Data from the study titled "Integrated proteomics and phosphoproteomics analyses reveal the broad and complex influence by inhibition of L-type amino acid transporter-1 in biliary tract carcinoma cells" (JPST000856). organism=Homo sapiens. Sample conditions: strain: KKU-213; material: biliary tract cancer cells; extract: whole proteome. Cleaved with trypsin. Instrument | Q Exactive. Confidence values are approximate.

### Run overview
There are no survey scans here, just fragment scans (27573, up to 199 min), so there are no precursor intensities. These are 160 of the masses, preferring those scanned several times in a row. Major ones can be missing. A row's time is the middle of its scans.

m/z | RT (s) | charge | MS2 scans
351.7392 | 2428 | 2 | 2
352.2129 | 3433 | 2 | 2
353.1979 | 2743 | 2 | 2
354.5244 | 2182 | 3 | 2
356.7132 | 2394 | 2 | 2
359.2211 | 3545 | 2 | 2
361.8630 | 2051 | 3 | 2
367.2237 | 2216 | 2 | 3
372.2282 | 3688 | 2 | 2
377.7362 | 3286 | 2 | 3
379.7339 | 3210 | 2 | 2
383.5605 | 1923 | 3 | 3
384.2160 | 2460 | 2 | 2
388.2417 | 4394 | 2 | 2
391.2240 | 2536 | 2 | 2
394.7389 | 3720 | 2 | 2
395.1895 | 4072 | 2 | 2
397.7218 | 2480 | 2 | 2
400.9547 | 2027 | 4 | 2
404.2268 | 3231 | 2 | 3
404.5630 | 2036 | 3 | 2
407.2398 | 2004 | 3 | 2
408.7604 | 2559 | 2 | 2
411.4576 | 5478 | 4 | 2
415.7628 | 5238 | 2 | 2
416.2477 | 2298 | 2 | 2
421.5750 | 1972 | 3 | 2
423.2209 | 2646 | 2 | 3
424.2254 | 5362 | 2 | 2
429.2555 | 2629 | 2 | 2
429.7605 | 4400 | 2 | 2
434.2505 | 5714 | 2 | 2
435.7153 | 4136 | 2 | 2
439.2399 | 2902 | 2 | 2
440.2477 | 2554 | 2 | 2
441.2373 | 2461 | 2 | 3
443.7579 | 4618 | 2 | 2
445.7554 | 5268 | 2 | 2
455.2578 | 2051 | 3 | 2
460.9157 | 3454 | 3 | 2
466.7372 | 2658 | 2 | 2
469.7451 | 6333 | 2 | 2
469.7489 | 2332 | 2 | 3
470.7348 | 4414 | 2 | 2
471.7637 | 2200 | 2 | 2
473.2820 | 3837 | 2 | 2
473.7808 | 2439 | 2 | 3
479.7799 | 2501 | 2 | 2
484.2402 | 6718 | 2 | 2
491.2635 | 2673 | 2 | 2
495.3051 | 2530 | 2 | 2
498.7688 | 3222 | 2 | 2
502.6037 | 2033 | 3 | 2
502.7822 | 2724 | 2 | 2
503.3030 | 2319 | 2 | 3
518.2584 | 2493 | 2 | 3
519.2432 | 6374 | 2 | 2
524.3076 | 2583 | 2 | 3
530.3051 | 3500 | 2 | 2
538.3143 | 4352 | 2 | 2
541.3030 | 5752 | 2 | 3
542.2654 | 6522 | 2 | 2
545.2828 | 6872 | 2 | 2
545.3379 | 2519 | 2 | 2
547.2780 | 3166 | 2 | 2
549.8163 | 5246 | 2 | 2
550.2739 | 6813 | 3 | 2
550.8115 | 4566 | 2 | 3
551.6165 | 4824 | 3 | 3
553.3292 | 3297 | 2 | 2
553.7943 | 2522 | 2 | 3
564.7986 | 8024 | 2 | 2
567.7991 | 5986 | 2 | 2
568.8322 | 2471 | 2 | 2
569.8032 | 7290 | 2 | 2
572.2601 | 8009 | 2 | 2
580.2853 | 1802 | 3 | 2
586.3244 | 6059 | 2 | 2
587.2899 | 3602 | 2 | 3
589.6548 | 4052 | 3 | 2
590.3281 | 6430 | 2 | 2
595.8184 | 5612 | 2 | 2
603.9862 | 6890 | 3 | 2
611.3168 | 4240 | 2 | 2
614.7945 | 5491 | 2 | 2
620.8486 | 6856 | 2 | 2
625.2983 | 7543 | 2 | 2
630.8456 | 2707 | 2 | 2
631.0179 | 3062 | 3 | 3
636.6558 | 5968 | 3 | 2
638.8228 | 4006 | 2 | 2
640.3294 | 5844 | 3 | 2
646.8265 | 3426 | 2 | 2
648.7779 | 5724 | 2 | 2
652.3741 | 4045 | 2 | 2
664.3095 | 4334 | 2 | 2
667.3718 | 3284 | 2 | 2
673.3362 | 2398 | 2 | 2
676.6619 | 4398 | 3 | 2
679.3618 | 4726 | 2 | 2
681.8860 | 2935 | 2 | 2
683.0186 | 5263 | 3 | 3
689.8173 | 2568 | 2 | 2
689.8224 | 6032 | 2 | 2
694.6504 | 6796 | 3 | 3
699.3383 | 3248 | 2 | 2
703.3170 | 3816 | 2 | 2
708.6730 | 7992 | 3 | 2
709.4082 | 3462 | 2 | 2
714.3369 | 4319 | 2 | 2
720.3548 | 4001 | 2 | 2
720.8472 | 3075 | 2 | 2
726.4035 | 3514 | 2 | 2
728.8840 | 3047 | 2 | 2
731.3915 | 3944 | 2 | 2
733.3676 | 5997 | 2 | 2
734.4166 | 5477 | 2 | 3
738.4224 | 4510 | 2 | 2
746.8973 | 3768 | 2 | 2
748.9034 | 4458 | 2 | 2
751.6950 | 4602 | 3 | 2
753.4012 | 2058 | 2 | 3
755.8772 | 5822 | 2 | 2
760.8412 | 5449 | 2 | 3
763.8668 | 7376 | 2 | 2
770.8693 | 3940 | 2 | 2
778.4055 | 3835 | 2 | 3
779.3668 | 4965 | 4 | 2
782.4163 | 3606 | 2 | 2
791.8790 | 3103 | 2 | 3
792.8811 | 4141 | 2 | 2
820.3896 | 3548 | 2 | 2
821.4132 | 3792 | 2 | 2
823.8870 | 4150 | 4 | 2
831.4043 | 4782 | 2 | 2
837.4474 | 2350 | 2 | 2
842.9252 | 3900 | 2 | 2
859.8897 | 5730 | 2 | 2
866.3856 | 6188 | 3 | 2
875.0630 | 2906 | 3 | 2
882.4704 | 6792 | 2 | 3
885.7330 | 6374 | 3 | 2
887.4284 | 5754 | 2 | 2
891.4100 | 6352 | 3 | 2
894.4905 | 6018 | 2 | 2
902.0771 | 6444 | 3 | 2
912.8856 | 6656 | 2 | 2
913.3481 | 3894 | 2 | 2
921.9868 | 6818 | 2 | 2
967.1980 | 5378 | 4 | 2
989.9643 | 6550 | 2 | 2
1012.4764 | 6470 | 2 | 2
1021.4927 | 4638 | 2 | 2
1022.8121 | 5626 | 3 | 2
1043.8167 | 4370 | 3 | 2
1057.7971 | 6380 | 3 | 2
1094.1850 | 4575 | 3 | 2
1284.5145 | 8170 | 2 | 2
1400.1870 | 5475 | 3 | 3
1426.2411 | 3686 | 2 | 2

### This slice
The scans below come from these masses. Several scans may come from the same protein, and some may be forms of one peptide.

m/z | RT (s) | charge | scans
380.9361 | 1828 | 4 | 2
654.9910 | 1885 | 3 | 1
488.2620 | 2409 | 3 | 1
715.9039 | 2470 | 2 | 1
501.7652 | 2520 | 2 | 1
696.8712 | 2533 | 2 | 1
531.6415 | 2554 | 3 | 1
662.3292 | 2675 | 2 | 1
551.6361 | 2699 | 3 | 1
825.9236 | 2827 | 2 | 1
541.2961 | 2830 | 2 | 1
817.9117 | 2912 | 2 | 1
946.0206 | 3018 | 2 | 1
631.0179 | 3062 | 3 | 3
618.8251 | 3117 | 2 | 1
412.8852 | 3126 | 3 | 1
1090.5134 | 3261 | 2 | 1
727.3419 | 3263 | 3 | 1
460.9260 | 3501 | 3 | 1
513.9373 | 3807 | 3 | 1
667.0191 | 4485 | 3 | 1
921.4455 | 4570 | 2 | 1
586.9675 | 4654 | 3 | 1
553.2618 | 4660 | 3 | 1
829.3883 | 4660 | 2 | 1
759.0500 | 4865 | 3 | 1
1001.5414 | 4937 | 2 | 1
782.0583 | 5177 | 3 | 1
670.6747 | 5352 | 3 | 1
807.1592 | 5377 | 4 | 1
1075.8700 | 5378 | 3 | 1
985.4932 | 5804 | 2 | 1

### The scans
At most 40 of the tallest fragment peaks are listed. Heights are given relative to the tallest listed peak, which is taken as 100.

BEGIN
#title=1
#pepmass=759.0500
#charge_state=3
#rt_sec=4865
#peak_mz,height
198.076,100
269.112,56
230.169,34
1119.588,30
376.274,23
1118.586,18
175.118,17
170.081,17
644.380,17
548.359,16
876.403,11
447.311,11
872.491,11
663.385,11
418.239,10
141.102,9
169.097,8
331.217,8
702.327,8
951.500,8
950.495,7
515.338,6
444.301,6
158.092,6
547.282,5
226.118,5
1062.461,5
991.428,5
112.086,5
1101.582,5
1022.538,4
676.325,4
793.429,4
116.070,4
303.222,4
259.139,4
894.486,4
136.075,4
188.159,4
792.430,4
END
Interpreted peaks: y1 at 175.118 | y4 at 418.239 | y5 at 547.282 | y6 at 676.325 | y8 at 876.403 | y9 at 991.428 | y10 at 1062.461 | y13(2+) at 702.327 | b1 at 331.217 | b2 at 444.301 | b3 at 515.338 | b4 at 644.380 | b6 at 872.491 | y1-NH3 at 158.092 | y2-NH3 at 259.139 | a1 at 303.222 | Imm-R-NH3 at 112.086 | whole tag at 230.169
Best match: [+229.1629]-TLAEIN[+0.9840]ANRADAEEEAATR
Match probability: 98%
Other candidates: none in contention
Source protein: Cytoplasmic dynein 1 intermediate chain 2 (DYNC1I2, Q13409)

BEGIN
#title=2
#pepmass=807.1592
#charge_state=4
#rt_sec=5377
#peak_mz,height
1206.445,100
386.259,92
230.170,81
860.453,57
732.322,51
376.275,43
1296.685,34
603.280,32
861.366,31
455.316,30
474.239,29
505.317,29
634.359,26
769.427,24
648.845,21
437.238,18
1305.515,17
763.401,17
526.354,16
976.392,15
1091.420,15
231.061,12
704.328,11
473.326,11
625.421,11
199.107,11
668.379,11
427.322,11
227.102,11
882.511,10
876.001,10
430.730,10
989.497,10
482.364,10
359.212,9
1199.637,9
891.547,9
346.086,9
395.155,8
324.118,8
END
Interpreted peaks: y1 at 376.275 | y2 at 505.317 | y3 at 634.359 | y4 at 763.401 | y5 at 860.453 | y5(2+) at 430.730 | y6 at 989.497 | y8 at 1199.637 | y9 at 1296.685 | y9(2+) at 648.845 | y11(2+) at 876.001 | b1 at 359.212 | b2 at 474.239 | b3 at 603.280 | b4 at 732.322 | b5 at 861.366 | b6 at 976.392 | b7 at 1091.420 | b8 at 1206.445 | b9 at 1305.515 | a4 at 704.328 | internal-EP-CO at 199.107 | internal-EP at 227.102 | internal-DD at 231.061 | internal-DDD at 346.086 | internal-PK[+229.1629]-CO at 427.322 | internal-PPIE at 437.238 | internal-PK[+229.1629] at 455.316 | internal-APK[+229.1629] at 526.354 | internal-VAPK[+229.1629] at 625.421 | internal-PK[+229.1629]PPIE at 891.547 | whole tag at 230.170
Best match: [+229.1629]-EDEEEDDDVVAPK[+229.1629]PPIEPEEEK[+229.1629]
Match probability: 99%
Other candidates: none in contention
Source protein: Cytoplasmic dynein 1 intermediate chain 2 (DYNC1I2, Q13409)

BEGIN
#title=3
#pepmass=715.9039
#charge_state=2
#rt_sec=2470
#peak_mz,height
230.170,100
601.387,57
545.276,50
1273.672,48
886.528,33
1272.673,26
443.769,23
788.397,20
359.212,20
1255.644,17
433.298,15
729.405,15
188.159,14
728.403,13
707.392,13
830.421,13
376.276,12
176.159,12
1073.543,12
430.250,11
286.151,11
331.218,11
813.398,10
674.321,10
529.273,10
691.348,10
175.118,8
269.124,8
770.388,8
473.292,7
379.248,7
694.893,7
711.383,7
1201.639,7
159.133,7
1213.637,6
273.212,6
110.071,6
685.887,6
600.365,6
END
Interpreted peaks: y1 at 376.276 | y2 at 433.298 | y4 at 601.387 | y5(2+) at 379.248 | y6 at 886.528 | y6(2+) at 443.769 | b1 at 359.212 | b2 at 430.250 | b3 at 545.276 | b4 at 674.321 | b5 at 830.421 | b5-NH3 at 813.398 | a1 at 331.218 | precursor-NH3(2+) at 707.392 | internal-ER at 286.151 | whole tag at 230.170
Best match: [+229.1629]-EADERPAGK[+229.1629]
Match probability: 99%
Other candidates: none in contention
Source protein: Myoferlin (MYOF, Q9NZM1)

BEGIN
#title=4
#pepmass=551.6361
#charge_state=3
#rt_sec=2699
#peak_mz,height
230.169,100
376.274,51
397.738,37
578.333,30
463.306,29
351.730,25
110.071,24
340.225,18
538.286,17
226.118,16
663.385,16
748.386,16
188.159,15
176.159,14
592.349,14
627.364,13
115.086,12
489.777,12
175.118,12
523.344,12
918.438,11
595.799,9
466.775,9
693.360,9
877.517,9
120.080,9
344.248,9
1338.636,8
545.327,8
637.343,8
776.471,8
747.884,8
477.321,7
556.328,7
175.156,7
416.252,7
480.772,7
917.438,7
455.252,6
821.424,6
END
Interpreted peaks: y1 at 376.274 | y2 at 463.306 | y3 at 578.333 | y4 at 693.360 | b2(2+) at 351.730 | b3(2+) at 416.252 | b4(2+) at 480.772 | b5(2+) at 538.286 | b6(2+) at 595.799 | whole tag at 230.169
Best match: [+229.1629]-K[+229.1629]DEEN[+0.9840]DSK[+229.1629]
Match probability: 99%
Other candidates: none in contention
Source protein: Cytoplasmic dynein 1 intermediate chain 2 (DYNC1I2, Q13409)

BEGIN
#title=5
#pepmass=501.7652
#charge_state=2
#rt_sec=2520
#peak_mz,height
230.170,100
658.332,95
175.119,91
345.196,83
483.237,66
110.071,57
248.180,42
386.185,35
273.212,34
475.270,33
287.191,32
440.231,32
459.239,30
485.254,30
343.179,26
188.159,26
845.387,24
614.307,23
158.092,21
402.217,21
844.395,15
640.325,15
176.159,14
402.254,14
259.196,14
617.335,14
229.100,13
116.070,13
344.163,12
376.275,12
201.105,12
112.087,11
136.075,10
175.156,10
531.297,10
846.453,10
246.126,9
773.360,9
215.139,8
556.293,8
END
Interpreted peaks: y1 at 175.119 | y6 at 658.332 | b1 at 345.196 | b2 at 402.217 | y1-NH3 at 158.092 | y3-NH3 at 386.185 | y4-NH3 at 483.237 | y6-H2O at 640.325 | b3-H2O at 485.254 | a3 at 475.270 | internal-PM-CO at 201.105 | internal-PM at 229.100 | Imm-R-NH3 at 112.087 | whole tag at 230.170
Best match: [+229.1629]-N[+0.9840]GTPPMR
Match probability: 90%
Other candidates: none in contention
Source protein: Splicing factor 3B subunit 1 (SF3B1, O75533)

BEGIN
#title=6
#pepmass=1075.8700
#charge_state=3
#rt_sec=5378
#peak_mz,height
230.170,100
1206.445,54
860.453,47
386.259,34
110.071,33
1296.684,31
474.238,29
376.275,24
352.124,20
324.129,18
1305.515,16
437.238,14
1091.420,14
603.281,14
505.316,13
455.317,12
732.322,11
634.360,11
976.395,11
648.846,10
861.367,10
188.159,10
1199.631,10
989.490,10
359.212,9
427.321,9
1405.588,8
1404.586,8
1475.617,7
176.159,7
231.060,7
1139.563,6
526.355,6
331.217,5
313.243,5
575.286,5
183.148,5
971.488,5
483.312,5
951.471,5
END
The same neutral mass as scan 2, in a different charge state and at about the same time. Recurring here: scan 2's y1, y2, y3, y5, y6, y8, y9 and y9(2+).
Interpreted peaks: y1 at 376.275 | y2 at 505.316 | y3 at 634.360 | y5 at 860.453 | y6 at 989.490 | y8 at 1199.631 | y9 at 1296.684 | y9(2+) at 648.846 | b1 at 359.212 | b2 at 474.238 | b3 at 603.281 | b4 at 732.322 | b5 at 861.367 | b6 at 976.395 | b7 at 1091.420 | b8 at 1206.445 | b9 at 1305.515 | b10 at 1404.586 | b11 at 1475.617 | y6-H2O at 971.488 | a1 at 331.217 | a3 at 575.286 | internal-DD at 231.060 | internal-PK[+229.1629]-CO at 427.321 | internal-PPIE at 437.238 | internal-PK[+229.1629] at 455.317 | internal-APK[+229.1629] at 526.355 | whole tag at 230.170 | b10 iso1 at 1405.588
Best match: [+229.1629]-EDEEEDDDVVAPK[+229.1629]PPIEPEEEK[+229.1629]
Match probability: 90%
Other candidates: none in contention
Source protein: Cytoplasmic dynein 1 intermediate chain 2 (DYNC1I2, Q13409)

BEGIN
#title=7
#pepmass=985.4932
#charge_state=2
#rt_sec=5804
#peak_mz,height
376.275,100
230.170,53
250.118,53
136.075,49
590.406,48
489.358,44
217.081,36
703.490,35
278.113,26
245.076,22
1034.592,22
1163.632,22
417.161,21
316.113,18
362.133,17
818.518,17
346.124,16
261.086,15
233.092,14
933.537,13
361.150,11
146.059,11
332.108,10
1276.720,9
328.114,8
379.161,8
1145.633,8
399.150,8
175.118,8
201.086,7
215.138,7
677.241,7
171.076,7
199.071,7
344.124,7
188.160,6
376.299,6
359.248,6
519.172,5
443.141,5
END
Interpreted peaks: y1 at 376.275 | y2 at 489.358 | y3 at 590.406 | y4 at 703.490 | y5 at 818.518 | y6 at 933.537 | y7 at 1034.592 | y8 at 1163.632 | y9 at 1276.720 | b2 at 278.113 | b3 at 379.161 | y1-NH3 at 359.248 | y8-H2O at 1145.633 | b2-NH3 at 261.086 | b3-H2O at 361.150 | b3-NH3 at 362.133 | b6-NH3 at 677.241 | a2 at 250.118 | internal-TD-H2O at 199.071 | internal-EA at 201.086 | internal-LT at 215.138 | internal-TD at 217.081 | internal-DE at 245.076 | internal-DEA at 316.113 | internal-TDE-H2O at 328.114 | internal-TDD at 332.108 | internal-TDE at 346.124 | internal-TDEA at 417.161 | Imm-Y at 136.075 | whole tag at 230.170
Best match: NYTDEAIETDDLTIK[+229.1629]
Match probability: 99%
Other candidates: none in contention
Source protein: Proteasome subunit alpha type-7 (PSMA7, O14818)

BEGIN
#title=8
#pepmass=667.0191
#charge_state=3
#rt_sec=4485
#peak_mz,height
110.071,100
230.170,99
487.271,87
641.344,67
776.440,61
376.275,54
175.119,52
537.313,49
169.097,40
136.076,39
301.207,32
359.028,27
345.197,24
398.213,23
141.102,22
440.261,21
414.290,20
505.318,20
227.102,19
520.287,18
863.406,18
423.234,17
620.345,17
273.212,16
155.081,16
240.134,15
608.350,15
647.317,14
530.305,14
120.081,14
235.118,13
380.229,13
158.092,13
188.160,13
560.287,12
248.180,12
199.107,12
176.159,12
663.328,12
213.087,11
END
Interpreted peaks: y1 at 175.119 | y4 at 440.261 | y5 at 537.313 | y6 at 608.350 | y8 at 776.440 | b1 at 301.207 | b3 at 487.271 | b5 at 641.344 | y1-NH3 at 158.092 | y4-NH3 at 423.234 | y5-NH3 at 520.287 | a1 at 273.212 | internal-PAA at 240.134 | whole tag at 230.170
Best match: [+229.1629]-AADPGPGAELDPAAPPPAR
Match probability: 90%
Other candidates: none in contention
Source protein: Protein phosphatase 1 regulatory subunit 12C (PPP1R12C, Q9BZL4)

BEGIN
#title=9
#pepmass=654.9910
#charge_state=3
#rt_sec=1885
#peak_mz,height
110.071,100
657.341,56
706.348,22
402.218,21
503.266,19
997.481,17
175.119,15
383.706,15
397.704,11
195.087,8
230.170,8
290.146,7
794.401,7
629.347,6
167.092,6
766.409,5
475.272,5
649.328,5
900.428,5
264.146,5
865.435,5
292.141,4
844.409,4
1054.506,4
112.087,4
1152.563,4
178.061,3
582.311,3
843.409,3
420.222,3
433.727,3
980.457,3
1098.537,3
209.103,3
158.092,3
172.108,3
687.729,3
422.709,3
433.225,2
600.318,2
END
Interpreted peaks: y1 at 175.119 | y4 at 420.222 | y7 at 649.328 | y8 at 706.348 | y9 at 843.409 | y10 at 900.428 | y11 at 997.481 | y12 at 1098.537 | b2 at 402.218 | b3 at 503.266 | b4 at 600.318 | b5 at 657.341 | b6 at 794.401 | b6(2+) at 397.704 | b7 at 865.435 | b7(2+) at 433.225 | y1-NH3 at 158.092 | y11-NH3 at 980.457 | b4-H2O at 582.311 | a3 at 475.272 | a5 at 629.347 | a6 at 766.409 | internal-GH-CO at 167.092 | internal-GH at 195.087 | internal-HA at 209.103 | internal-PGH at 292.141 | Imm-H at 110.071 | Imm-R-NH3 at 112.087 | whole tag at 230.170
Best match: [+229.1629]-GDTPGHATPGHGGATSSAR
Match probability: 99%
Other candidates: none in contention
Source protein: Splicing factor 3B subunit 1 (SF3B1, O75533)

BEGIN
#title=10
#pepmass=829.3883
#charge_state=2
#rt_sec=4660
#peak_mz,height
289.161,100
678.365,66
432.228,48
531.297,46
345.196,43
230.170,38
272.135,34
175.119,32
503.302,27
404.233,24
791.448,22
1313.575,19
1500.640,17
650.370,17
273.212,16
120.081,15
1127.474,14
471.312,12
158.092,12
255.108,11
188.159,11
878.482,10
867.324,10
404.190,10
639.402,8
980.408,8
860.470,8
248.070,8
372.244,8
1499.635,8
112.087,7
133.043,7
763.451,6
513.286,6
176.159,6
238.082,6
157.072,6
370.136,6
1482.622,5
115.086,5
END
Interpreted peaks: y1 at 175.119 | y2 at 289.161 | y3 at 404.190 | y7 at 867.324 | y8 at 980.408 | y9 at 1127.474 | y11 at 1313.575 | b1 at 345.196 | b2 at 432.228 | b3 at 531.297 | b4 at 678.365 | b5 at 791.448 | b6 at 878.482 | y1-NH3 at 158.092 | y2-NH3 at 272.135 | b3-H2O at 513.286 | b6-H2O at 860.470 | a2 at 404.233 | a3 at 503.302 | a4 at 650.370 | a5 at 763.451 | internal-SC[+57.0215] at 248.070 | Imm-R-NH3 at 112.087 | Imm-F at 120.081 | Imm-C(cam) at 133.043 | whole tag at 230.170
Best match: [+229.1629]-DSVFLSC[+57.0215]SEDNR
Match probability: 99%
Other candidates: none in contention
Source protein: Methylosome protein WDR77 (WDR77, Q9BQA1)

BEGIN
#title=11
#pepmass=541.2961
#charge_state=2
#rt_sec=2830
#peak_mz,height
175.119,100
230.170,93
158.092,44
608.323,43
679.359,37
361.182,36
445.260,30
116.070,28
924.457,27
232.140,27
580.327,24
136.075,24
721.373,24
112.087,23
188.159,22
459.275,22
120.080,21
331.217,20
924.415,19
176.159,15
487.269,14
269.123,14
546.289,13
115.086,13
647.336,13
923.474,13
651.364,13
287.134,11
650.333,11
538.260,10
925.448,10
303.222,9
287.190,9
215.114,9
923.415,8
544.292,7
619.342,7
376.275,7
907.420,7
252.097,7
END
Interpreted peaks: y1 at 175.119 | b1 at 331.217 | b2 at 445.260 | b3 at 608.323 | b4 at 679.359 | y1-NH3 at 158.092 | y2-NH3 at 287.134 | a1 at 303.222 | a3 at 580.327 | a4 at 651.364 | Imm-R-NH3 at 112.087 | Imm-Y at 136.075 | whole tag at 230.170
Best match: [+229.1629]-TNYAVER
Match probability: 98%
Other candidates: none in contention
Source protein: Transducin beta-like protein 3 (TBL3, Q12788)

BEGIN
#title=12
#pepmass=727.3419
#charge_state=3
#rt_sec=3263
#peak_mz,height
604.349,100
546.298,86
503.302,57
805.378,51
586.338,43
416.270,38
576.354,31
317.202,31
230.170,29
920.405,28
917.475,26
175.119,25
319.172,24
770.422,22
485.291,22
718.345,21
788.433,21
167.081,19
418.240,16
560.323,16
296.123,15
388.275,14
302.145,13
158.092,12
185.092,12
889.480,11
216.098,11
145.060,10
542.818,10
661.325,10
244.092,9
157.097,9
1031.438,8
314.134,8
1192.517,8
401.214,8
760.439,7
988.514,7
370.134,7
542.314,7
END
Interpreted peaks: y1 at 175.119 | y3 at 319.172 | y4 at 418.240 | y6 at 546.298 | y7 at 661.325 | y8 at 718.345 | y9 at 805.378 | y10 at 920.405 | y13 at 1192.517 | b1 at 317.202 | b2 at 416.270 | b3 at 503.302 | b4 at 604.349 | b6 at 788.433 | b7 at 917.475 | b8 at 988.514 | y1-NH3 at 158.092 | y3-NH3 at 302.145 | y4-NH3 at 401.214 | y11-NH3 at 1031.438 | b3-H2O at 485.291 | b4-H2O at 586.338 | b6-H2O at 770.422 | a2 at 388.275 | a4 at 576.354 | a6 at 760.439 | a7 at 889.480 | internal-GS at 145.060 | internal-VG at 157.097 | internal-PS-H2O at 167.081 | internal-PS at 185.092 | internal-SQ at 216.098 | internal-QD at 244.092 | internal-PSE-H2O at 296.123 | internal-PSE at 314.134 | whole tag at 230.170
Best match: [+229.1629]-SVSTPSEAGSQDSGDGAVGSR
Match probability: 90%
Other candidates: none in contention
Source protein: Cytoplasmic dynein 1 intermediate chain 2 (DYNC1I2, Q13409)

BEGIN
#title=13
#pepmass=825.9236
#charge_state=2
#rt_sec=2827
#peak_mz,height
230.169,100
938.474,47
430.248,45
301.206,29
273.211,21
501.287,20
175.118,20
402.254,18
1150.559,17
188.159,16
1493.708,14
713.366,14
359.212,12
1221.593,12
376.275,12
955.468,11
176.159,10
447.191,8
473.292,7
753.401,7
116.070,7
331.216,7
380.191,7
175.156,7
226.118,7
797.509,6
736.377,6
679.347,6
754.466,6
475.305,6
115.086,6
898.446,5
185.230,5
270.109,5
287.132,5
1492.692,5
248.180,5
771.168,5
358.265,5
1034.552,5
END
Interpreted peaks: y1 at 175.118 | y8 at 753.401 | y10 at 938.474 | y12 at 1150.559 | y13 at 1221.593 | b1 at 301.206 | b2 at 430.248 | b3 at 501.287 | b5 at 713.366 | b7 at 898.446 | b8 at 955.468 | y7-NH3 at 679.347 | y8-NH3 at 736.377 | a1 at 273.211 | a2 at 402.254 | a3 at 473.292 | internal-PQ at 226.118 | internal-PDG at 270.109 | internal-PGPQ at 380.191 | whole tag at 230.169
Best match: [+229.1629]-AEAPDGQGPGPQAAR
Match probability: 99%
Other candidates: none in contention
Source protein: Protein phosphatase 1 regulatory subunit 12C (PPP1R12C, Q9BZL4)

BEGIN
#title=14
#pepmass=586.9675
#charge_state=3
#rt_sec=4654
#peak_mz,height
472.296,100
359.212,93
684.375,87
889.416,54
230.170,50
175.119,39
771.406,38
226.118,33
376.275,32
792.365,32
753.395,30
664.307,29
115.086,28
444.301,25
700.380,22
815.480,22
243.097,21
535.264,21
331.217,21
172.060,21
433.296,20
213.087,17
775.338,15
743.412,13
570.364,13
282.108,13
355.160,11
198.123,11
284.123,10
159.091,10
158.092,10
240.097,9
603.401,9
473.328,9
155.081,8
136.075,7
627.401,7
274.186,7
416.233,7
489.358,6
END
Interpreted peaks: y1 at 175.119 | y2 at 274.186 | y4 at 535.264 | y5 at 664.307 | y6 at 792.365 | y7 at 889.416 | b1 at 359.212 | b2 at 472.296 | b4 at 684.375 | b5 at 771.406 | y1-NH3 at 158.092 | y6-NH3 at 775.338 | b5-H2O at 753.395 | a1 at 331.217 | a2 at 444.301 | a5 at 743.412 | internal-PQ-CO at 198.123 | internal-PD at 213.087 | internal-PQ at 226.118 | internal-PQE at 355.160 | whole tag at 230.170
Best match: [+229.1629]-ELPDSVPQEC[+57.0215]TVR
Match probability: 99%
Other candidates: none in contention
Source protein: Myoferlin (MYOF, Q9NZM1)

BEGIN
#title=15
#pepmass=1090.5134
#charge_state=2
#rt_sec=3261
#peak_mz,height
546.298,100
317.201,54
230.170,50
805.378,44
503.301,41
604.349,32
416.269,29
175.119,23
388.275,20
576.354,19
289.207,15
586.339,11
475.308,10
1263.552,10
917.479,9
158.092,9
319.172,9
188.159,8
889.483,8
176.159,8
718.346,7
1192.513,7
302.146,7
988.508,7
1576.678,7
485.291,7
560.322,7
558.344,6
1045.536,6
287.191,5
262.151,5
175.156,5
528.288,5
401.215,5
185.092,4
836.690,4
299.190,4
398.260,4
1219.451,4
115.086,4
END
Same neutral mass as scan 12, in a different charge state and at about the same time. Recurring here: that scan's b7, b8, y1, y3, y6, y8, y9 and y13.
Interpreted peaks: y1 at 175.119 | y2 at 262.151 | y3 at 319.172 | y6 at 546.298 | y8 at 718.346 | y9 at 805.378 | y13 at 1192.513 | y14 at 1263.552 | y17 at 1576.678 | b1 at 317.201 | b2 at 416.269 | b3 at 503.301 | b4 at 604.349 | b7 at 917.479 | b8 at 988.508 | b9 at 1045.536 | y1-NH3 at 158.092 | y3-NH3 at 302.146 | y4-NH3 at 401.215 | y6-H2O at 528.288 | b2-H2O at 398.260 | b3-H2O at 485.291 | b4-H2O at 586.339 | a1 at 289.207 | a2 at 388.275 | a3 at 475.308 | a4 at 576.354 | a7 at 889.483 | internal-PS at 185.092 | whole tag at 230.170
Best match: [+229.1629]-SVSTPSEAGSQDSGDGAVGSR
Match probability: 99%
Other candidates: none in contention
Source protein: Cytoplasmic dynein 1 intermediate chain 2 (DYNC1I2, Q13409)

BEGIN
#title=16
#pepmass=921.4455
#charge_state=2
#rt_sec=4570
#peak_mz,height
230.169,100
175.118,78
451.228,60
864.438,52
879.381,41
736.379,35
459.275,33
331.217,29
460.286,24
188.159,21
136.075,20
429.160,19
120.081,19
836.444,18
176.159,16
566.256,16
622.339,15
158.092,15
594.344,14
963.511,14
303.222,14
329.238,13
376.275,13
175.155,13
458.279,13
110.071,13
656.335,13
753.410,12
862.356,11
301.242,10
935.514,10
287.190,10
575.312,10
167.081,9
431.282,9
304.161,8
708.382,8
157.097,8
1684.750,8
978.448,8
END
Interpreted peaks: y1 at 175.118 | y2 at 304.161 | y3 at 451.228 | y4 at 566.256 | y7 at 879.381 | y8 at 978.448 | b1 at 331.217 | b2 at 459.275 | b3 at 622.339 | b4 at 736.379 | b5 at 864.438 | b6 at 963.511 | y1-NH3 at 158.092 | y7-NH3 at 862.356 | a1 at 303.222 | a2 at 431.282 | a3 at 594.344 | a4 at 708.382 | a5 at 836.444 | a6 at 935.514 | internal-PSED at 429.160 | Imm-F at 120.081 | Imm-Y at 136.075 | whole tag at 230.169
Best match: [+229.1629]-TQYNQVPSEDFER
Match probability: 99%
Other candidates: none in contention
Source protein: Coxsackievirus and adenovirus receptor (CXADR, P78310)

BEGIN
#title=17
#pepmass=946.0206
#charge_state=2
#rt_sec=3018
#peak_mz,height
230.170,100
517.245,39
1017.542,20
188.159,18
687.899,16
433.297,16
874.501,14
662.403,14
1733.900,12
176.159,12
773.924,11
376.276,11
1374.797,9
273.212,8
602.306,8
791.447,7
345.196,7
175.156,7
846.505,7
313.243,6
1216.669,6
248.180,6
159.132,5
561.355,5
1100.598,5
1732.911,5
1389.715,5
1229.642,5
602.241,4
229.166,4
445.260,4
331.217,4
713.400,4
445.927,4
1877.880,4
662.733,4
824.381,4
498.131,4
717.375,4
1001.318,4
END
Interpreted peaks: y1 at 376.276 | y2 at 433.297 | y3 at 561.355 | y4 at 662.403 | y5 at 791.447 | y7 at 1017.542 | y8 at 1374.797 | y8(2+) at 687.899 | y10(2+) at 773.924 | b1 at 345.196 | b3 at 517.245 | b4 at 874.501 | b6 at 1100.598 | b7 at 1229.642 | a4 at 846.505 | internal-K[+229.1629]PEE at 713.400 | whole tag at 230.170
Best match: [+229.1629]-DGDK[+229.1629]PEETQGK[+229.1629]
Match probability: 99%
Other candidates: none in contention
Source protein: Neutral alpha-glucosidase AB (GANAB, Q14697)

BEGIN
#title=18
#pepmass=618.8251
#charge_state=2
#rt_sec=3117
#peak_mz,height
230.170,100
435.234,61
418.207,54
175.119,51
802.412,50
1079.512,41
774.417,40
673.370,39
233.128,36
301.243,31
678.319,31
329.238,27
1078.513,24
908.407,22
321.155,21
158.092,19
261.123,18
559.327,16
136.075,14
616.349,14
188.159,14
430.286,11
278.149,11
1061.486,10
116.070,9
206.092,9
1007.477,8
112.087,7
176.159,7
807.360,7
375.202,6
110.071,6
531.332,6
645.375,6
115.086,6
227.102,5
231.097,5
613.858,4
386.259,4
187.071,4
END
Interpreted peaks: y1 at 175.119 | y3 at 435.234 | y6 at 678.319 | y7 at 807.360 | y8 at 908.407 | b1 at 329.238 | b2 at 430.286 | b3 at 559.327 | b4 at 616.349 | b5 at 673.370 | b6 at 802.412 | y1-NH3 at 158.092 | y2-NH3 at 321.155 | y3-NH3 at 418.207 | a1 at 301.243 | a3 at 531.332 | a5 at 645.375 | a6 at 774.417 | internal-EG at 187.071 | internal-EP at 227.102 | internal-TE at 231.097 | internal-PY-CO at 233.128 | internal-PY at 261.123 | Imm-R-NH3 at 112.087 | Imm-Y at 136.075 | whole tag at 230.170
Best match: [+229.1629]-VTEGGEPYR
Match probability: 99%
Other candidates: none in contention
Source protein: Neutral alpha-glucosidase AB (GANAB, Q14697)

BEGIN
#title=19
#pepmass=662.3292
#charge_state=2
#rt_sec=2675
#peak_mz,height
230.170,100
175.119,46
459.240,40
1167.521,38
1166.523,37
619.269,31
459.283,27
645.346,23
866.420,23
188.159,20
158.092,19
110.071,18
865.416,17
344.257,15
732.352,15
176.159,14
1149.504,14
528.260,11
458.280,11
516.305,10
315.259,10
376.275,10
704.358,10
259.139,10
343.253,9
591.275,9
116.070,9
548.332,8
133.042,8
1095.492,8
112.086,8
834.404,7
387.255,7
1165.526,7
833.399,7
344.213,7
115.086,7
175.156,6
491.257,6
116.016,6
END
Interpreted peaks: y1 at 175.119 | y4 at 491.257 | y7 at 865.416 | b2 at 344.213 | b3 at 459.240 | b4 at 619.269 | b5 at 732.352 | b6 at 833.399 | y1-NH3 at 158.092 | y2-NH3 at 259.139 | a4 at 591.275 | a5 at 704.358 | Imm-R-NH3 at 112.086 | Imm-C(cam) at 133.042 | whole tag at 230.170 | b6 iso1 at 834.404
Best match: [+229.1629]-GGDC[+57.0215]LTSQTR
Match probability: 99%
Other candidates: none in contention
Source protein: DnaJ homolog subfamily C member 10 (DNAJC10, Q8IXB1)

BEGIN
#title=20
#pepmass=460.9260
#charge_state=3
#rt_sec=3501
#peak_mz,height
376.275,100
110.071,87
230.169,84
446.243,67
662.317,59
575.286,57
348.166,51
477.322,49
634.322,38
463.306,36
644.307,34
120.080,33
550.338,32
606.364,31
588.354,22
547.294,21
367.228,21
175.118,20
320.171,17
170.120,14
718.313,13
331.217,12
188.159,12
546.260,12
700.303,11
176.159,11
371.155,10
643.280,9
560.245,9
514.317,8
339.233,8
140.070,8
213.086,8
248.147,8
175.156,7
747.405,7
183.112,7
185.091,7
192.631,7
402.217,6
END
Interpreted peaks: y1 at 376.275 | y2 at 477.322 | y3 at 606.364 | b1 at 331.217 | b2 at 446.243 | b3 at 575.286 | b4 at 662.317 | y3-H2O at 588.354 | b4-H2O at 644.307 | a3 at 547.294 | a4 at 634.322 | whole tag at 230.169
Best match: [+229.1629]-TDESIETK[+229.1629]
Match probability: 99%
Other candidates: none in contention
Source protein: Succinate dehydrogenase assembly factor 2, mitochondrial (SDHAF2, Q9NX18)

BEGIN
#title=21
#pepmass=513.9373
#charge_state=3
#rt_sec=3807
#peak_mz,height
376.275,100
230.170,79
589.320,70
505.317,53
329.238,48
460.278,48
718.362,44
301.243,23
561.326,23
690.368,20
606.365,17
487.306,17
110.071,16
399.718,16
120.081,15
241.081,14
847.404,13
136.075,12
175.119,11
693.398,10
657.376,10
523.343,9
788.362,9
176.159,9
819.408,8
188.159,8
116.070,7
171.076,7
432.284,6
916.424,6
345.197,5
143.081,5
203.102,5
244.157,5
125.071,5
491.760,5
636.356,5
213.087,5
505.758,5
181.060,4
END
Interpreted peaks: y1 at 376.275 | y2 at 505.317 | y3 at 606.365 | y4 at 693.398 | b1 at 329.238 | b2 at 460.278 | b3 at 589.320 | b4 at 718.362 | b5 at 847.404 | y2-H2O at 487.306 | y2-H2O(2+) at 244.157 | b6-H2O at 916.424 | a1 at 301.243 | a2 at 432.284 | a3 at 561.326 | a4 at 690.368 | a5 at 819.408 | whole tag at 230.170
Best match: [+229.1629]-VMEEESTEK[+229.1629]
Match probability: 99%
Other candidates: none in contention
Source protein: La-related protein 7 (LARP7, Q4G0J3)

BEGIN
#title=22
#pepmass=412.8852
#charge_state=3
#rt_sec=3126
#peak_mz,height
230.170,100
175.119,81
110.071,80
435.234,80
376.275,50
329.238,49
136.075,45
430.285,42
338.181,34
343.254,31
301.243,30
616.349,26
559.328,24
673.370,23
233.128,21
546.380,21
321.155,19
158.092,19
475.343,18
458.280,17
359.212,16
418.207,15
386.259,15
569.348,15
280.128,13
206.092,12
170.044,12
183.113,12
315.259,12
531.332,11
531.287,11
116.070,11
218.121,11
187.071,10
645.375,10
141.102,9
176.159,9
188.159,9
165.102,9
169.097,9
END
Same neutral mass as scan 18, in a different charge state and at about the same time. Shared peaks include that scan's b1, b2, b3, b4, b5, y1 and y3.
Interpreted peaks: y1 at 175.119 | y2 at 338.181 | y3 at 435.234 | y3(2+) at 218.121 | b1 at 329.238 | b2 at 430.285 | b3 at 559.328 | b4 at 616.349 | b5 at 673.370 | y1-NH3 at 158.092 | y2-NH3 at 321.155 | y3-NH3 at 418.207 | a1 at 301.243 | a3 at 531.332 | a5 at 645.375 | internal-EG at 187.071 | Imm-Y at 136.075 | whole tag at 230.170
Best match: [+229.1629]-VTEGGEPYR
Match probability: 99%
Other candidates: none in contention
Source protein: Neutral alpha-glucosidase AB (GANAB, Q14697)

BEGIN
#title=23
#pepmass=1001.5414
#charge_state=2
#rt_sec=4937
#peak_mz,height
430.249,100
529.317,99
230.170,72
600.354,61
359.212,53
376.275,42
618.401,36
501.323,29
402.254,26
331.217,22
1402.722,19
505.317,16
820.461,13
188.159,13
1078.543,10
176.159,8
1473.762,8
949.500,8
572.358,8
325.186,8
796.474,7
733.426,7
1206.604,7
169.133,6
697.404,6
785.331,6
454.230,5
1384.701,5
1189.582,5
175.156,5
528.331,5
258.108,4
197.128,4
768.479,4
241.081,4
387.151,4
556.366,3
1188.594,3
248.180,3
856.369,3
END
Interpreted peaks: y1 at 376.275 | y2 at 505.317 | y3 at 618.401 | y4 at 733.426 | y5 at 820.461 | y6 at 949.500 | y7 at 1078.543 | y8 at 1206.604 | y10 at 1402.722 | y11 at 1473.762 | b1 at 359.212 | b2 at 430.249 | b3 at 529.317 | b4 at 600.354 | b5 at 697.404 | b6 at 796.474 | y8-H2O at 1188.594 | y8-NH3 at 1189.582 | a1 at 331.217 | a2 at 402.254 | a3 at 501.323 | a4 at 572.358 | a6 at 768.479 | internal-PV-CO at 169.133 | internal-PV at 197.128 | internal-QE at 258.108 | internal-PVQ at 325.186 | internal-QEE at 387.151 | internal-PVQE at 454.230 | whole tag at 230.170
Best match: [+229.1629]-EAVAPVQEESDLEK[+229.1629]
Match probability: 99%
Other candidates: none in contention
Source protein: Cytoplasmic dynein 1 intermediate chain 2 (DYNC1I2, Q13409)

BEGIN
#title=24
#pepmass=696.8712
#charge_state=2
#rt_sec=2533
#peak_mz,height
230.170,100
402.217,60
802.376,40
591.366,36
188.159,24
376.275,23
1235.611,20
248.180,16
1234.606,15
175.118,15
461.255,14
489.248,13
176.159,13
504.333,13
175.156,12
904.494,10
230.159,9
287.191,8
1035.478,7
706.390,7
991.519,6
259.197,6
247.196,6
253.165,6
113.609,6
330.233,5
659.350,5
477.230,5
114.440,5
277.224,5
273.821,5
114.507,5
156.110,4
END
Interpreted peaks: y1 at 376.275 | y2 at 504.333 | y3 at 591.366 | y4 at 706.390 | y6 at 904.494 | y7 at 991.519 | b1 at 287.191 | b2 at 402.217 | b3 at 489.248 | b6 at 802.376 | a1 at 259.197 | a3 at 461.255 | whole tag at 230.170
Best match: [+229.1629]-GDSPTDSQK[+229.1629]
Match probability: 99%
Other candidates: none in contention
Source protein: Succinate dehydrogenase assembly factor 2, mitochondrial (SDHAF2, Q9NX18)

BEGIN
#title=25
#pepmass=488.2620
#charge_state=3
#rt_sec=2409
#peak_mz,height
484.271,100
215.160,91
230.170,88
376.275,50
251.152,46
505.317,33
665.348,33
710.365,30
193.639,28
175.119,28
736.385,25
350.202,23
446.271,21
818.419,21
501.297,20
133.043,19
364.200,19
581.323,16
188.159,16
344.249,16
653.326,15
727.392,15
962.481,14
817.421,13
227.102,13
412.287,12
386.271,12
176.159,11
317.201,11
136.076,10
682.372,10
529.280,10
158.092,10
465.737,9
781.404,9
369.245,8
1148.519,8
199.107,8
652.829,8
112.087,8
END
Interpreted peaks: y1 at 376.275 | y2 at 505.317 | y3 at 665.348 | y4 at 736.385 | y6 at 962.481 | b1 at 386.271 | b1(2+) at 193.639 | b2 at 501.297 | b2(2+) at 251.152 | b4 at 727.392 | b4(2+) at 364.200 | b2-NH3 at 484.271 | b3-NH3 at 581.323 | b4-NH3 at 710.365 | b5-NH3 at 781.404 | internal-PE-CO at 199.107 | internal-PE at 227.102 | Imm-R-NH3 at 112.087 | Imm-C(cam) at 133.043 | whole tag at 230.170
Best match: [+229.1629]-RDPEAC[+57.0215]EK[+229.1629]
Match probability: 99%
Other candidates: none in contention
Source protein: Transducin beta-like protein 3 (TBL3, Q12788)

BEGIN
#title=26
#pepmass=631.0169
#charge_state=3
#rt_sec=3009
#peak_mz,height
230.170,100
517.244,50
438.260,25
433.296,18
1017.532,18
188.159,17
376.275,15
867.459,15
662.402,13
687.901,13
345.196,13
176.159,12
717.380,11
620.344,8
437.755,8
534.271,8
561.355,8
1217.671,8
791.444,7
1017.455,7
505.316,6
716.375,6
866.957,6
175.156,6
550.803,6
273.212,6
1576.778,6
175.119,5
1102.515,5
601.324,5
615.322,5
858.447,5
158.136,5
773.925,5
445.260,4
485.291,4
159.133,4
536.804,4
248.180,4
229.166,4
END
Same neutral mass as scan 17, at another charge and at about the same time. The peaks in common include scan 17's y1, y2, y3, y4, y5, y7, y8(2+) and y10(2+).
Interpreted peaks: y1 at 376.275 | y2 at 433.296 | y3 at 561.355 | y4 at 662.402 | y5 at 791.444 | y7 at 1017.532 | y8(2+) at 687.901 | y10(2+) at 773.925 | b1 at 345.196 | b3 at 517.244 | b4(2+) at 437.755 | b6(2+) at 550.803 | b7(2+) at 615.322 | whole tag at 230.170
Best match: [+229.1629]-DGDK[+229.1629]PEETQGK[+229.1629]
Match probability: 99%
Other candidates: none in contention
Source protein: Neutral alpha-glucosidase AB (GANAB, Q14697)

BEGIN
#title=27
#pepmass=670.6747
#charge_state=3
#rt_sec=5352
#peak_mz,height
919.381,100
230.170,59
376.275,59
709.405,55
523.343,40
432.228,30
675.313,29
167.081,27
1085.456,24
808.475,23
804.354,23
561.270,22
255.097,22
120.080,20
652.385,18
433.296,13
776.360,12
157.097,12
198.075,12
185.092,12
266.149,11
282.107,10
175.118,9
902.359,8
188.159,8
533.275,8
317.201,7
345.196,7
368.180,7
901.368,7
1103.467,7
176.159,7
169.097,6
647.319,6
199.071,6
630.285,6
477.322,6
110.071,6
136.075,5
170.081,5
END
Interpreted peaks: y1 at 376.275 | y2 at 523.343 | y3 at 652.385 | y4 at 709.405 | y5 at 808.475 | b1 at 317.201 | b2 at 432.228 | b3 at 561.270 | b4 at 675.313 | b5 at 804.354 | b6 at 919.381 | b8 at 1103.467 | b6-H2O at 901.368 | b6-NH3 at 902.359 | b8-H2O at 1085.456 | a3 at 533.275 | a4 at 647.319 | a5 at 776.360 | internal-VG at 157.097 | internal-PS-H2O at 167.081 | internal-PS at 185.092 | Imm-F at 120.080 | whole tag at 230.170
Best match: [+229.1629]-SDENEDPSVVGEFK[+229.1629]
Match probability: 99%
Other candidates: none in contention
Source protein: Myoferlin (MYOF, Q9NZM1)

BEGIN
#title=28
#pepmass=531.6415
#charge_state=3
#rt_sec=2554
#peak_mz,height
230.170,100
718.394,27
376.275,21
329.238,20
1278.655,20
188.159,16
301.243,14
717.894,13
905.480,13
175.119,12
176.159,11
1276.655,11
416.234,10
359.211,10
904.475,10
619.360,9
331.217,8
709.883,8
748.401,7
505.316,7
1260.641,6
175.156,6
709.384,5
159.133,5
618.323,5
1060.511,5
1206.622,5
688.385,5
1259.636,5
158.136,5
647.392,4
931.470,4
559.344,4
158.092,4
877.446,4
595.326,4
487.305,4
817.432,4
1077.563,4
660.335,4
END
Interpreted peaks: y1 at 376.275 | y2 at 505.316 | y3 at 619.360 | y4 at 748.401 | y5 at 877.446 | b1 at 359.211 | y2-H2O at 487.305 | a1 at 331.217 | whole tag at 230.170
Best match: [+229.1629]-EK[+229.1629]EENEK[+229.1629]
Match probability: 99%
Other candidates: none in contention
Source protein: Proteasome subunit alpha type-7 (PSMA7, O14818) (or a close relative)

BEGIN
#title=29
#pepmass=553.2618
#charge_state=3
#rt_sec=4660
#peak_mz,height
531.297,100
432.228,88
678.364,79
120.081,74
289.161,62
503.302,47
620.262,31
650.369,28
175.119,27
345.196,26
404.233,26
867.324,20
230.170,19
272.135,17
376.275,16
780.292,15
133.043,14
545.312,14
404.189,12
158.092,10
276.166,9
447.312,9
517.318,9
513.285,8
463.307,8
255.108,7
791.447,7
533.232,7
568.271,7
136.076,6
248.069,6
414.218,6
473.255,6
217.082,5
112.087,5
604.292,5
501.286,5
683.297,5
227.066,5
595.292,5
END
The same neutral mass as scan 10, in a different charge state and at about the same time. Shared peaks include that scan's b2, b3, b4, b5, y1, y2, y3 and y7.
Interpreted peaks: y1 at 175.119 | y2 at 289.161 | y3 at 404.189 | y4 at 533.232 | y5 at 620.262 | y6 at 780.292 | y7 at 867.324 | b1 at 345.196 | b2 at 432.228 | b3 at 531.297 | b4 at 678.364 | b5 at 791.447 | y1-NH3 at 158.092 | y2-NH3 at 272.135 | b2-H2O at 414.218 | b3-H2O at 513.285 | a2 at 404.233 | a3 at 503.302 | a4 at 650.369 | internal-SE at 217.082 | internal-SC[+57.0215] at 248.069 | Imm-R-NH3 at 112.087 | Imm-F at 120.081 | Imm-C(cam) at 133.043 | whole tag at 230.170
Best match: [+229.1629]-DSVFLSC[+57.0215]SEDNR
Match probability: 99%
Other candidates: none in contention
Source protein: Methylosome protein WDR77 (WDR77, Q9BQA1)

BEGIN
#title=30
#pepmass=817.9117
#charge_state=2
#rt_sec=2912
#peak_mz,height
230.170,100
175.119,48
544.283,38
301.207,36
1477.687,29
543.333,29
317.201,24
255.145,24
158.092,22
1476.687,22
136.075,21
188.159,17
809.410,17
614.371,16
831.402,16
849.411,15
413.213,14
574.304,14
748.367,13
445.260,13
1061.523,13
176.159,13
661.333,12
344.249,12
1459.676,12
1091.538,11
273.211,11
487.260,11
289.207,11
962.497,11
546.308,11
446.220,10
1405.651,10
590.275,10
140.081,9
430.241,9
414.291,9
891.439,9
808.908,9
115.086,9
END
Interpreted peaks: y1 at 175.119 | y4 at 430.241 | y5 at 487.260 | y6 at 544.283 | y11 at 1061.523 | b1 at 317.201 | b2 at 445.260 | b3 at 574.304 | b4 at 661.333 | b5 at 748.367 | b6 at 849.411 | b7 at 962.497 | b8 at 1091.538 | y1-NH3 at 158.092 | y4-NH3 at 413.213 | b6-H2O at 831.402 | a1 at 289.207 | a3 at 546.308 | precursor-H2O(2+) at 808.908 | whole tag at 230.170 | precursor-H2O(2+) iso1 at 809.410
Best match: [+229.1629]-SQESSTLEGGPSAR
Match probability: 99%
Other candidates: none in contention
Source protein: Protein phosphatase 1 regulatory subunit 12C (PPP1R12C, Q9BZL4)

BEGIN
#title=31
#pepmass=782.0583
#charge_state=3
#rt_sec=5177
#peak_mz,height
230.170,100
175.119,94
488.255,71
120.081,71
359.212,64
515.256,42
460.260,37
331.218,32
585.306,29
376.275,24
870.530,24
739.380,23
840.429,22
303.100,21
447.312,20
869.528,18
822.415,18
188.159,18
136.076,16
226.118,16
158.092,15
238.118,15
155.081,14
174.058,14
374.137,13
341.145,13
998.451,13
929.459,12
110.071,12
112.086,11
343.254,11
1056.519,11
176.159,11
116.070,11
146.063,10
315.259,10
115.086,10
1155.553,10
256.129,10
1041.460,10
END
Interpreted peaks: y1 at 175.119 | y4 at 515.256 | b1 at 359.212 | b2 at 488.255 | b3 at 585.306 | b5 at 739.380 | b6 at 840.429 | y1-NH3 at 158.092 | y8-NH3 at 1041.460 | b6-H2O at 822.415 | b8-H2O at 1056.519 | a1 at 331.218 | a2 at 460.260 | internal-PG at 155.081 | internal-PQ at 226.118 | internal-PGT-H2O at 238.118 | internal-PGT at 256.129 | internal-PQD at 341.145 | Imm-R-NH3 at 112.086 | Imm-F at 120.081 | whole tag at 230.170
Best match: [+229.1629]-EEPPGTFSVIEEERPQDR
Match probability: 90%
Other candidates: none in contention
Source protein: Anaphase-promoting complex subunit 2 (ANAPC2, Q9UJX6)

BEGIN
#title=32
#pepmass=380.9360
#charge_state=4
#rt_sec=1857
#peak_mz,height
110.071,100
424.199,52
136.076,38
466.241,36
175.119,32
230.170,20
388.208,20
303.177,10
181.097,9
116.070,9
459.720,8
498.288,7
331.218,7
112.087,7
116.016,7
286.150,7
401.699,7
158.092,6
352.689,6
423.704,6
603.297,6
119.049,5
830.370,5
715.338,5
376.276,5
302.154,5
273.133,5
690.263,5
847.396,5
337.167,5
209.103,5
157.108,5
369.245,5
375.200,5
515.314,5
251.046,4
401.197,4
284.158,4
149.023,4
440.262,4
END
Interpreted peaks: y1 at 175.119 | y2 at 303.177 | y3 at 466.241 | y4 at 603.297 | y4(2+) at 302.154 | b2 at 515.314 | b5 at 847.396 | b5(2+) at 424.199 | b6(2+) at 459.720 | y1-H2O at 157.108 | y1-NH3 at 158.092 | y2-NH3 at 286.150 | b2-NH3 at 498.288 | b4-NH3 at 715.338 | b5-NH3 at 830.370 | internal-AH at 209.103 | Imm-H at 110.071 | Imm-R-NH3 at 112.087 | Imm-Y at 136.076 | whole tag at 230.170
Best match: [+229.1629]-REC[+57.0215]GN[+0.9840]AHYQR
Match probability: 98%
Other candidates: none in contention
Source protein: Peptidyl-prolyl cis-trans isomerase FKBP8 (FKBP8, Q14318)

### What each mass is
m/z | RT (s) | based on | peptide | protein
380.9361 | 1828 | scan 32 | [+229.1629]-REC[+57.0215]GN[+0.9840]AHYQR | FKBP8
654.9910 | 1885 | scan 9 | [+229.1629]-GDTPGHATPGHGGATSSAR | SF3B1
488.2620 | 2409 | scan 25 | [+229.1629]-RDPEAC[+57.0215]EK[+229.1629] | TBL3
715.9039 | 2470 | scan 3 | [+229.1629]-EADERPAGK[+229.1629] | MYOF
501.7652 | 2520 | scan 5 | [+229.1629]-N[+0.9840]GTPPMR | SF3B1
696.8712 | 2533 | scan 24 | [+229.1629]-GDSPTDSQK[+229.1629] | SDHAF2
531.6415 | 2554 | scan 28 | [+229.1629]-EK[+229.1629]EENEK[+229.1629] | PSMA7 (or a close relative)
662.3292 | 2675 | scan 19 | [+229.1629]-GGDC[+57.0215]LTSQTR | DNAJC10
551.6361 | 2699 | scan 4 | [+229.1629]-K[+229.1629]DEEN[+0.9840]DSK[+229.1629] | DYNC1I2
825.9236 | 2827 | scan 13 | [+229.1629]-AEAPDGQGPGPQAAR | PPP1R12C
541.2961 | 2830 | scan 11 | [+229.1629]-TNYAVER | TBL3
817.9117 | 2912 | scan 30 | [+229.1629]-SQESSTLEGGPSAR | PPP1R12C
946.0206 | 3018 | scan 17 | [+229.1629]-DGDK[+229.1629]PEETQGK[+229.1629] | GANAB
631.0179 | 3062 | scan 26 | [+229.1629]-DGDK[+229.1629]PEETQGK[+229.1629] | GANAB
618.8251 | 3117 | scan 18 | [+229.1629]-VTEGGEPYR | GANAB
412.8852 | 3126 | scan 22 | [+229.1629]-VTEGGEPYR | GANAB
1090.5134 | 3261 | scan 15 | [+229.1629]-SVSTPSEAGSQDSGDGAVGSR | DYNC1I2
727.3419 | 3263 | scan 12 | [+229.1629]-SVSTPSEAGSQDSGDGAVGSR | DYNC1I2
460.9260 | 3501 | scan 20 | [+229.1629]-TDESIETK[+229.1629] | SDHAF2
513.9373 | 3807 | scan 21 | [+229.1629]-VMEEESTEK[+229.1629] | LARP7
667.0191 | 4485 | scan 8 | [+229.1629]-AADPGPGAELDPAAPPPAR | PPP1R12C
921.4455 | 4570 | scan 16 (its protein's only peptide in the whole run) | [+229.1629]-TQYNQVPSEDFER | CXADR (rests on one peptide)
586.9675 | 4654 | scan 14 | [+229.1629]-ELPDSVPQEC[+57.0215]TVR | MYOF
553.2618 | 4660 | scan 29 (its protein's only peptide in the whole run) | [+229.1629]-DSVFLSC[+57.0215]SEDNR | WDR77 (rests on one peptide)
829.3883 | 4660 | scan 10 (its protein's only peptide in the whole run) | [+229.1629]-DSVFLSC[+57.0215]SEDNR | WDR77 (rests on one peptide)
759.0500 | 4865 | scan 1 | [+229.1629]-TLAEIN[+0.9840]ANRADAEEEAATR | DYNC1I2
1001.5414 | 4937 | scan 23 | [+229.1629]-EAVAPVQEESDLEK[+229.1629] | DYNC1I2
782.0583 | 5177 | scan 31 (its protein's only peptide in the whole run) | [+229.1629]-EEPPGTFSVIEEERPQDR | ANAPC2 (rests on one peptide)
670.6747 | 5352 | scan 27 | [+229.1629]-SDENEDPSVVGEFK[+229.1629] | MYOF
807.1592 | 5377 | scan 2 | [+229.1629]-EDEEEDDDVVAPK[+229.1629]PPIEPEEEK[+229.1629] | DYNC1I2
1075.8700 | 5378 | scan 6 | [+229.1629]-EDEEEDDDVVAPK[+229.1629]PPIEPEEEK[+229.1629] | DYNC1I2
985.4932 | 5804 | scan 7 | NYTDEAIETDDLTIK[+229.1629] | PSMA7

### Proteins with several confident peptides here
- Scans 1, 2, 4, 6, 12, 15 and 23: 5 peptides of Cytoplasmic dynein 1 intermediate chain 2 (DYNC1I2, Q13409). These scans cover residues 42-55, 92-112, 170-191, 195-202 and 617-635 of its 638 residues.
- Scans 3, 14 and 27: 3 peptides of Myoferlin (MYOF, Q9NZM1). These scans cover residues 1508-1521, 1544-1556 and 1977-1985 of its 2061 residues.
- Scans 5 and 9: 2 peptides of Splicing factor 3B subunit 1 (SF3B1, O75533). These scans cover residues 271-289 and 506-512 of its 1304 residues.
- Scans 7 and 28: 2 peptides of Proteasome subunit alpha type-7 (PSMA7, O14818). These scans cover residues 175-189 and 235-241 of its 248 residues. 1 of the peptides could also come from a close relative.
- Scans 8, 13 and 30: 3 peptides of Protein phosphatase 1 regulatory subunit 12C (PPP1R12C, Q9BZL4). These scans cover residues 73-91, 609-623 and 647-660 of its 782 residues.
- Scans 11 and 25: 2 peptides of Transducin beta-like protein 3 (TBL3, Q12788). These scans cover residues 13-19 and 691-698 of its 808 residues.
- Scans 17, 18, 22 and 26: 2 peptides of Neutral alpha-glucosidase AB (GANAB, Q14697). These scans cover residues 207-217 and 270-278 of its 944 residues.
- Scans 20 and 24: 2 peptides of Succinate dehydrogenase assembly factor 2, mitochondrial (SDHAF2, Q9NX18). These scans cover residues 37-45 and 59-66 of its 166 residues.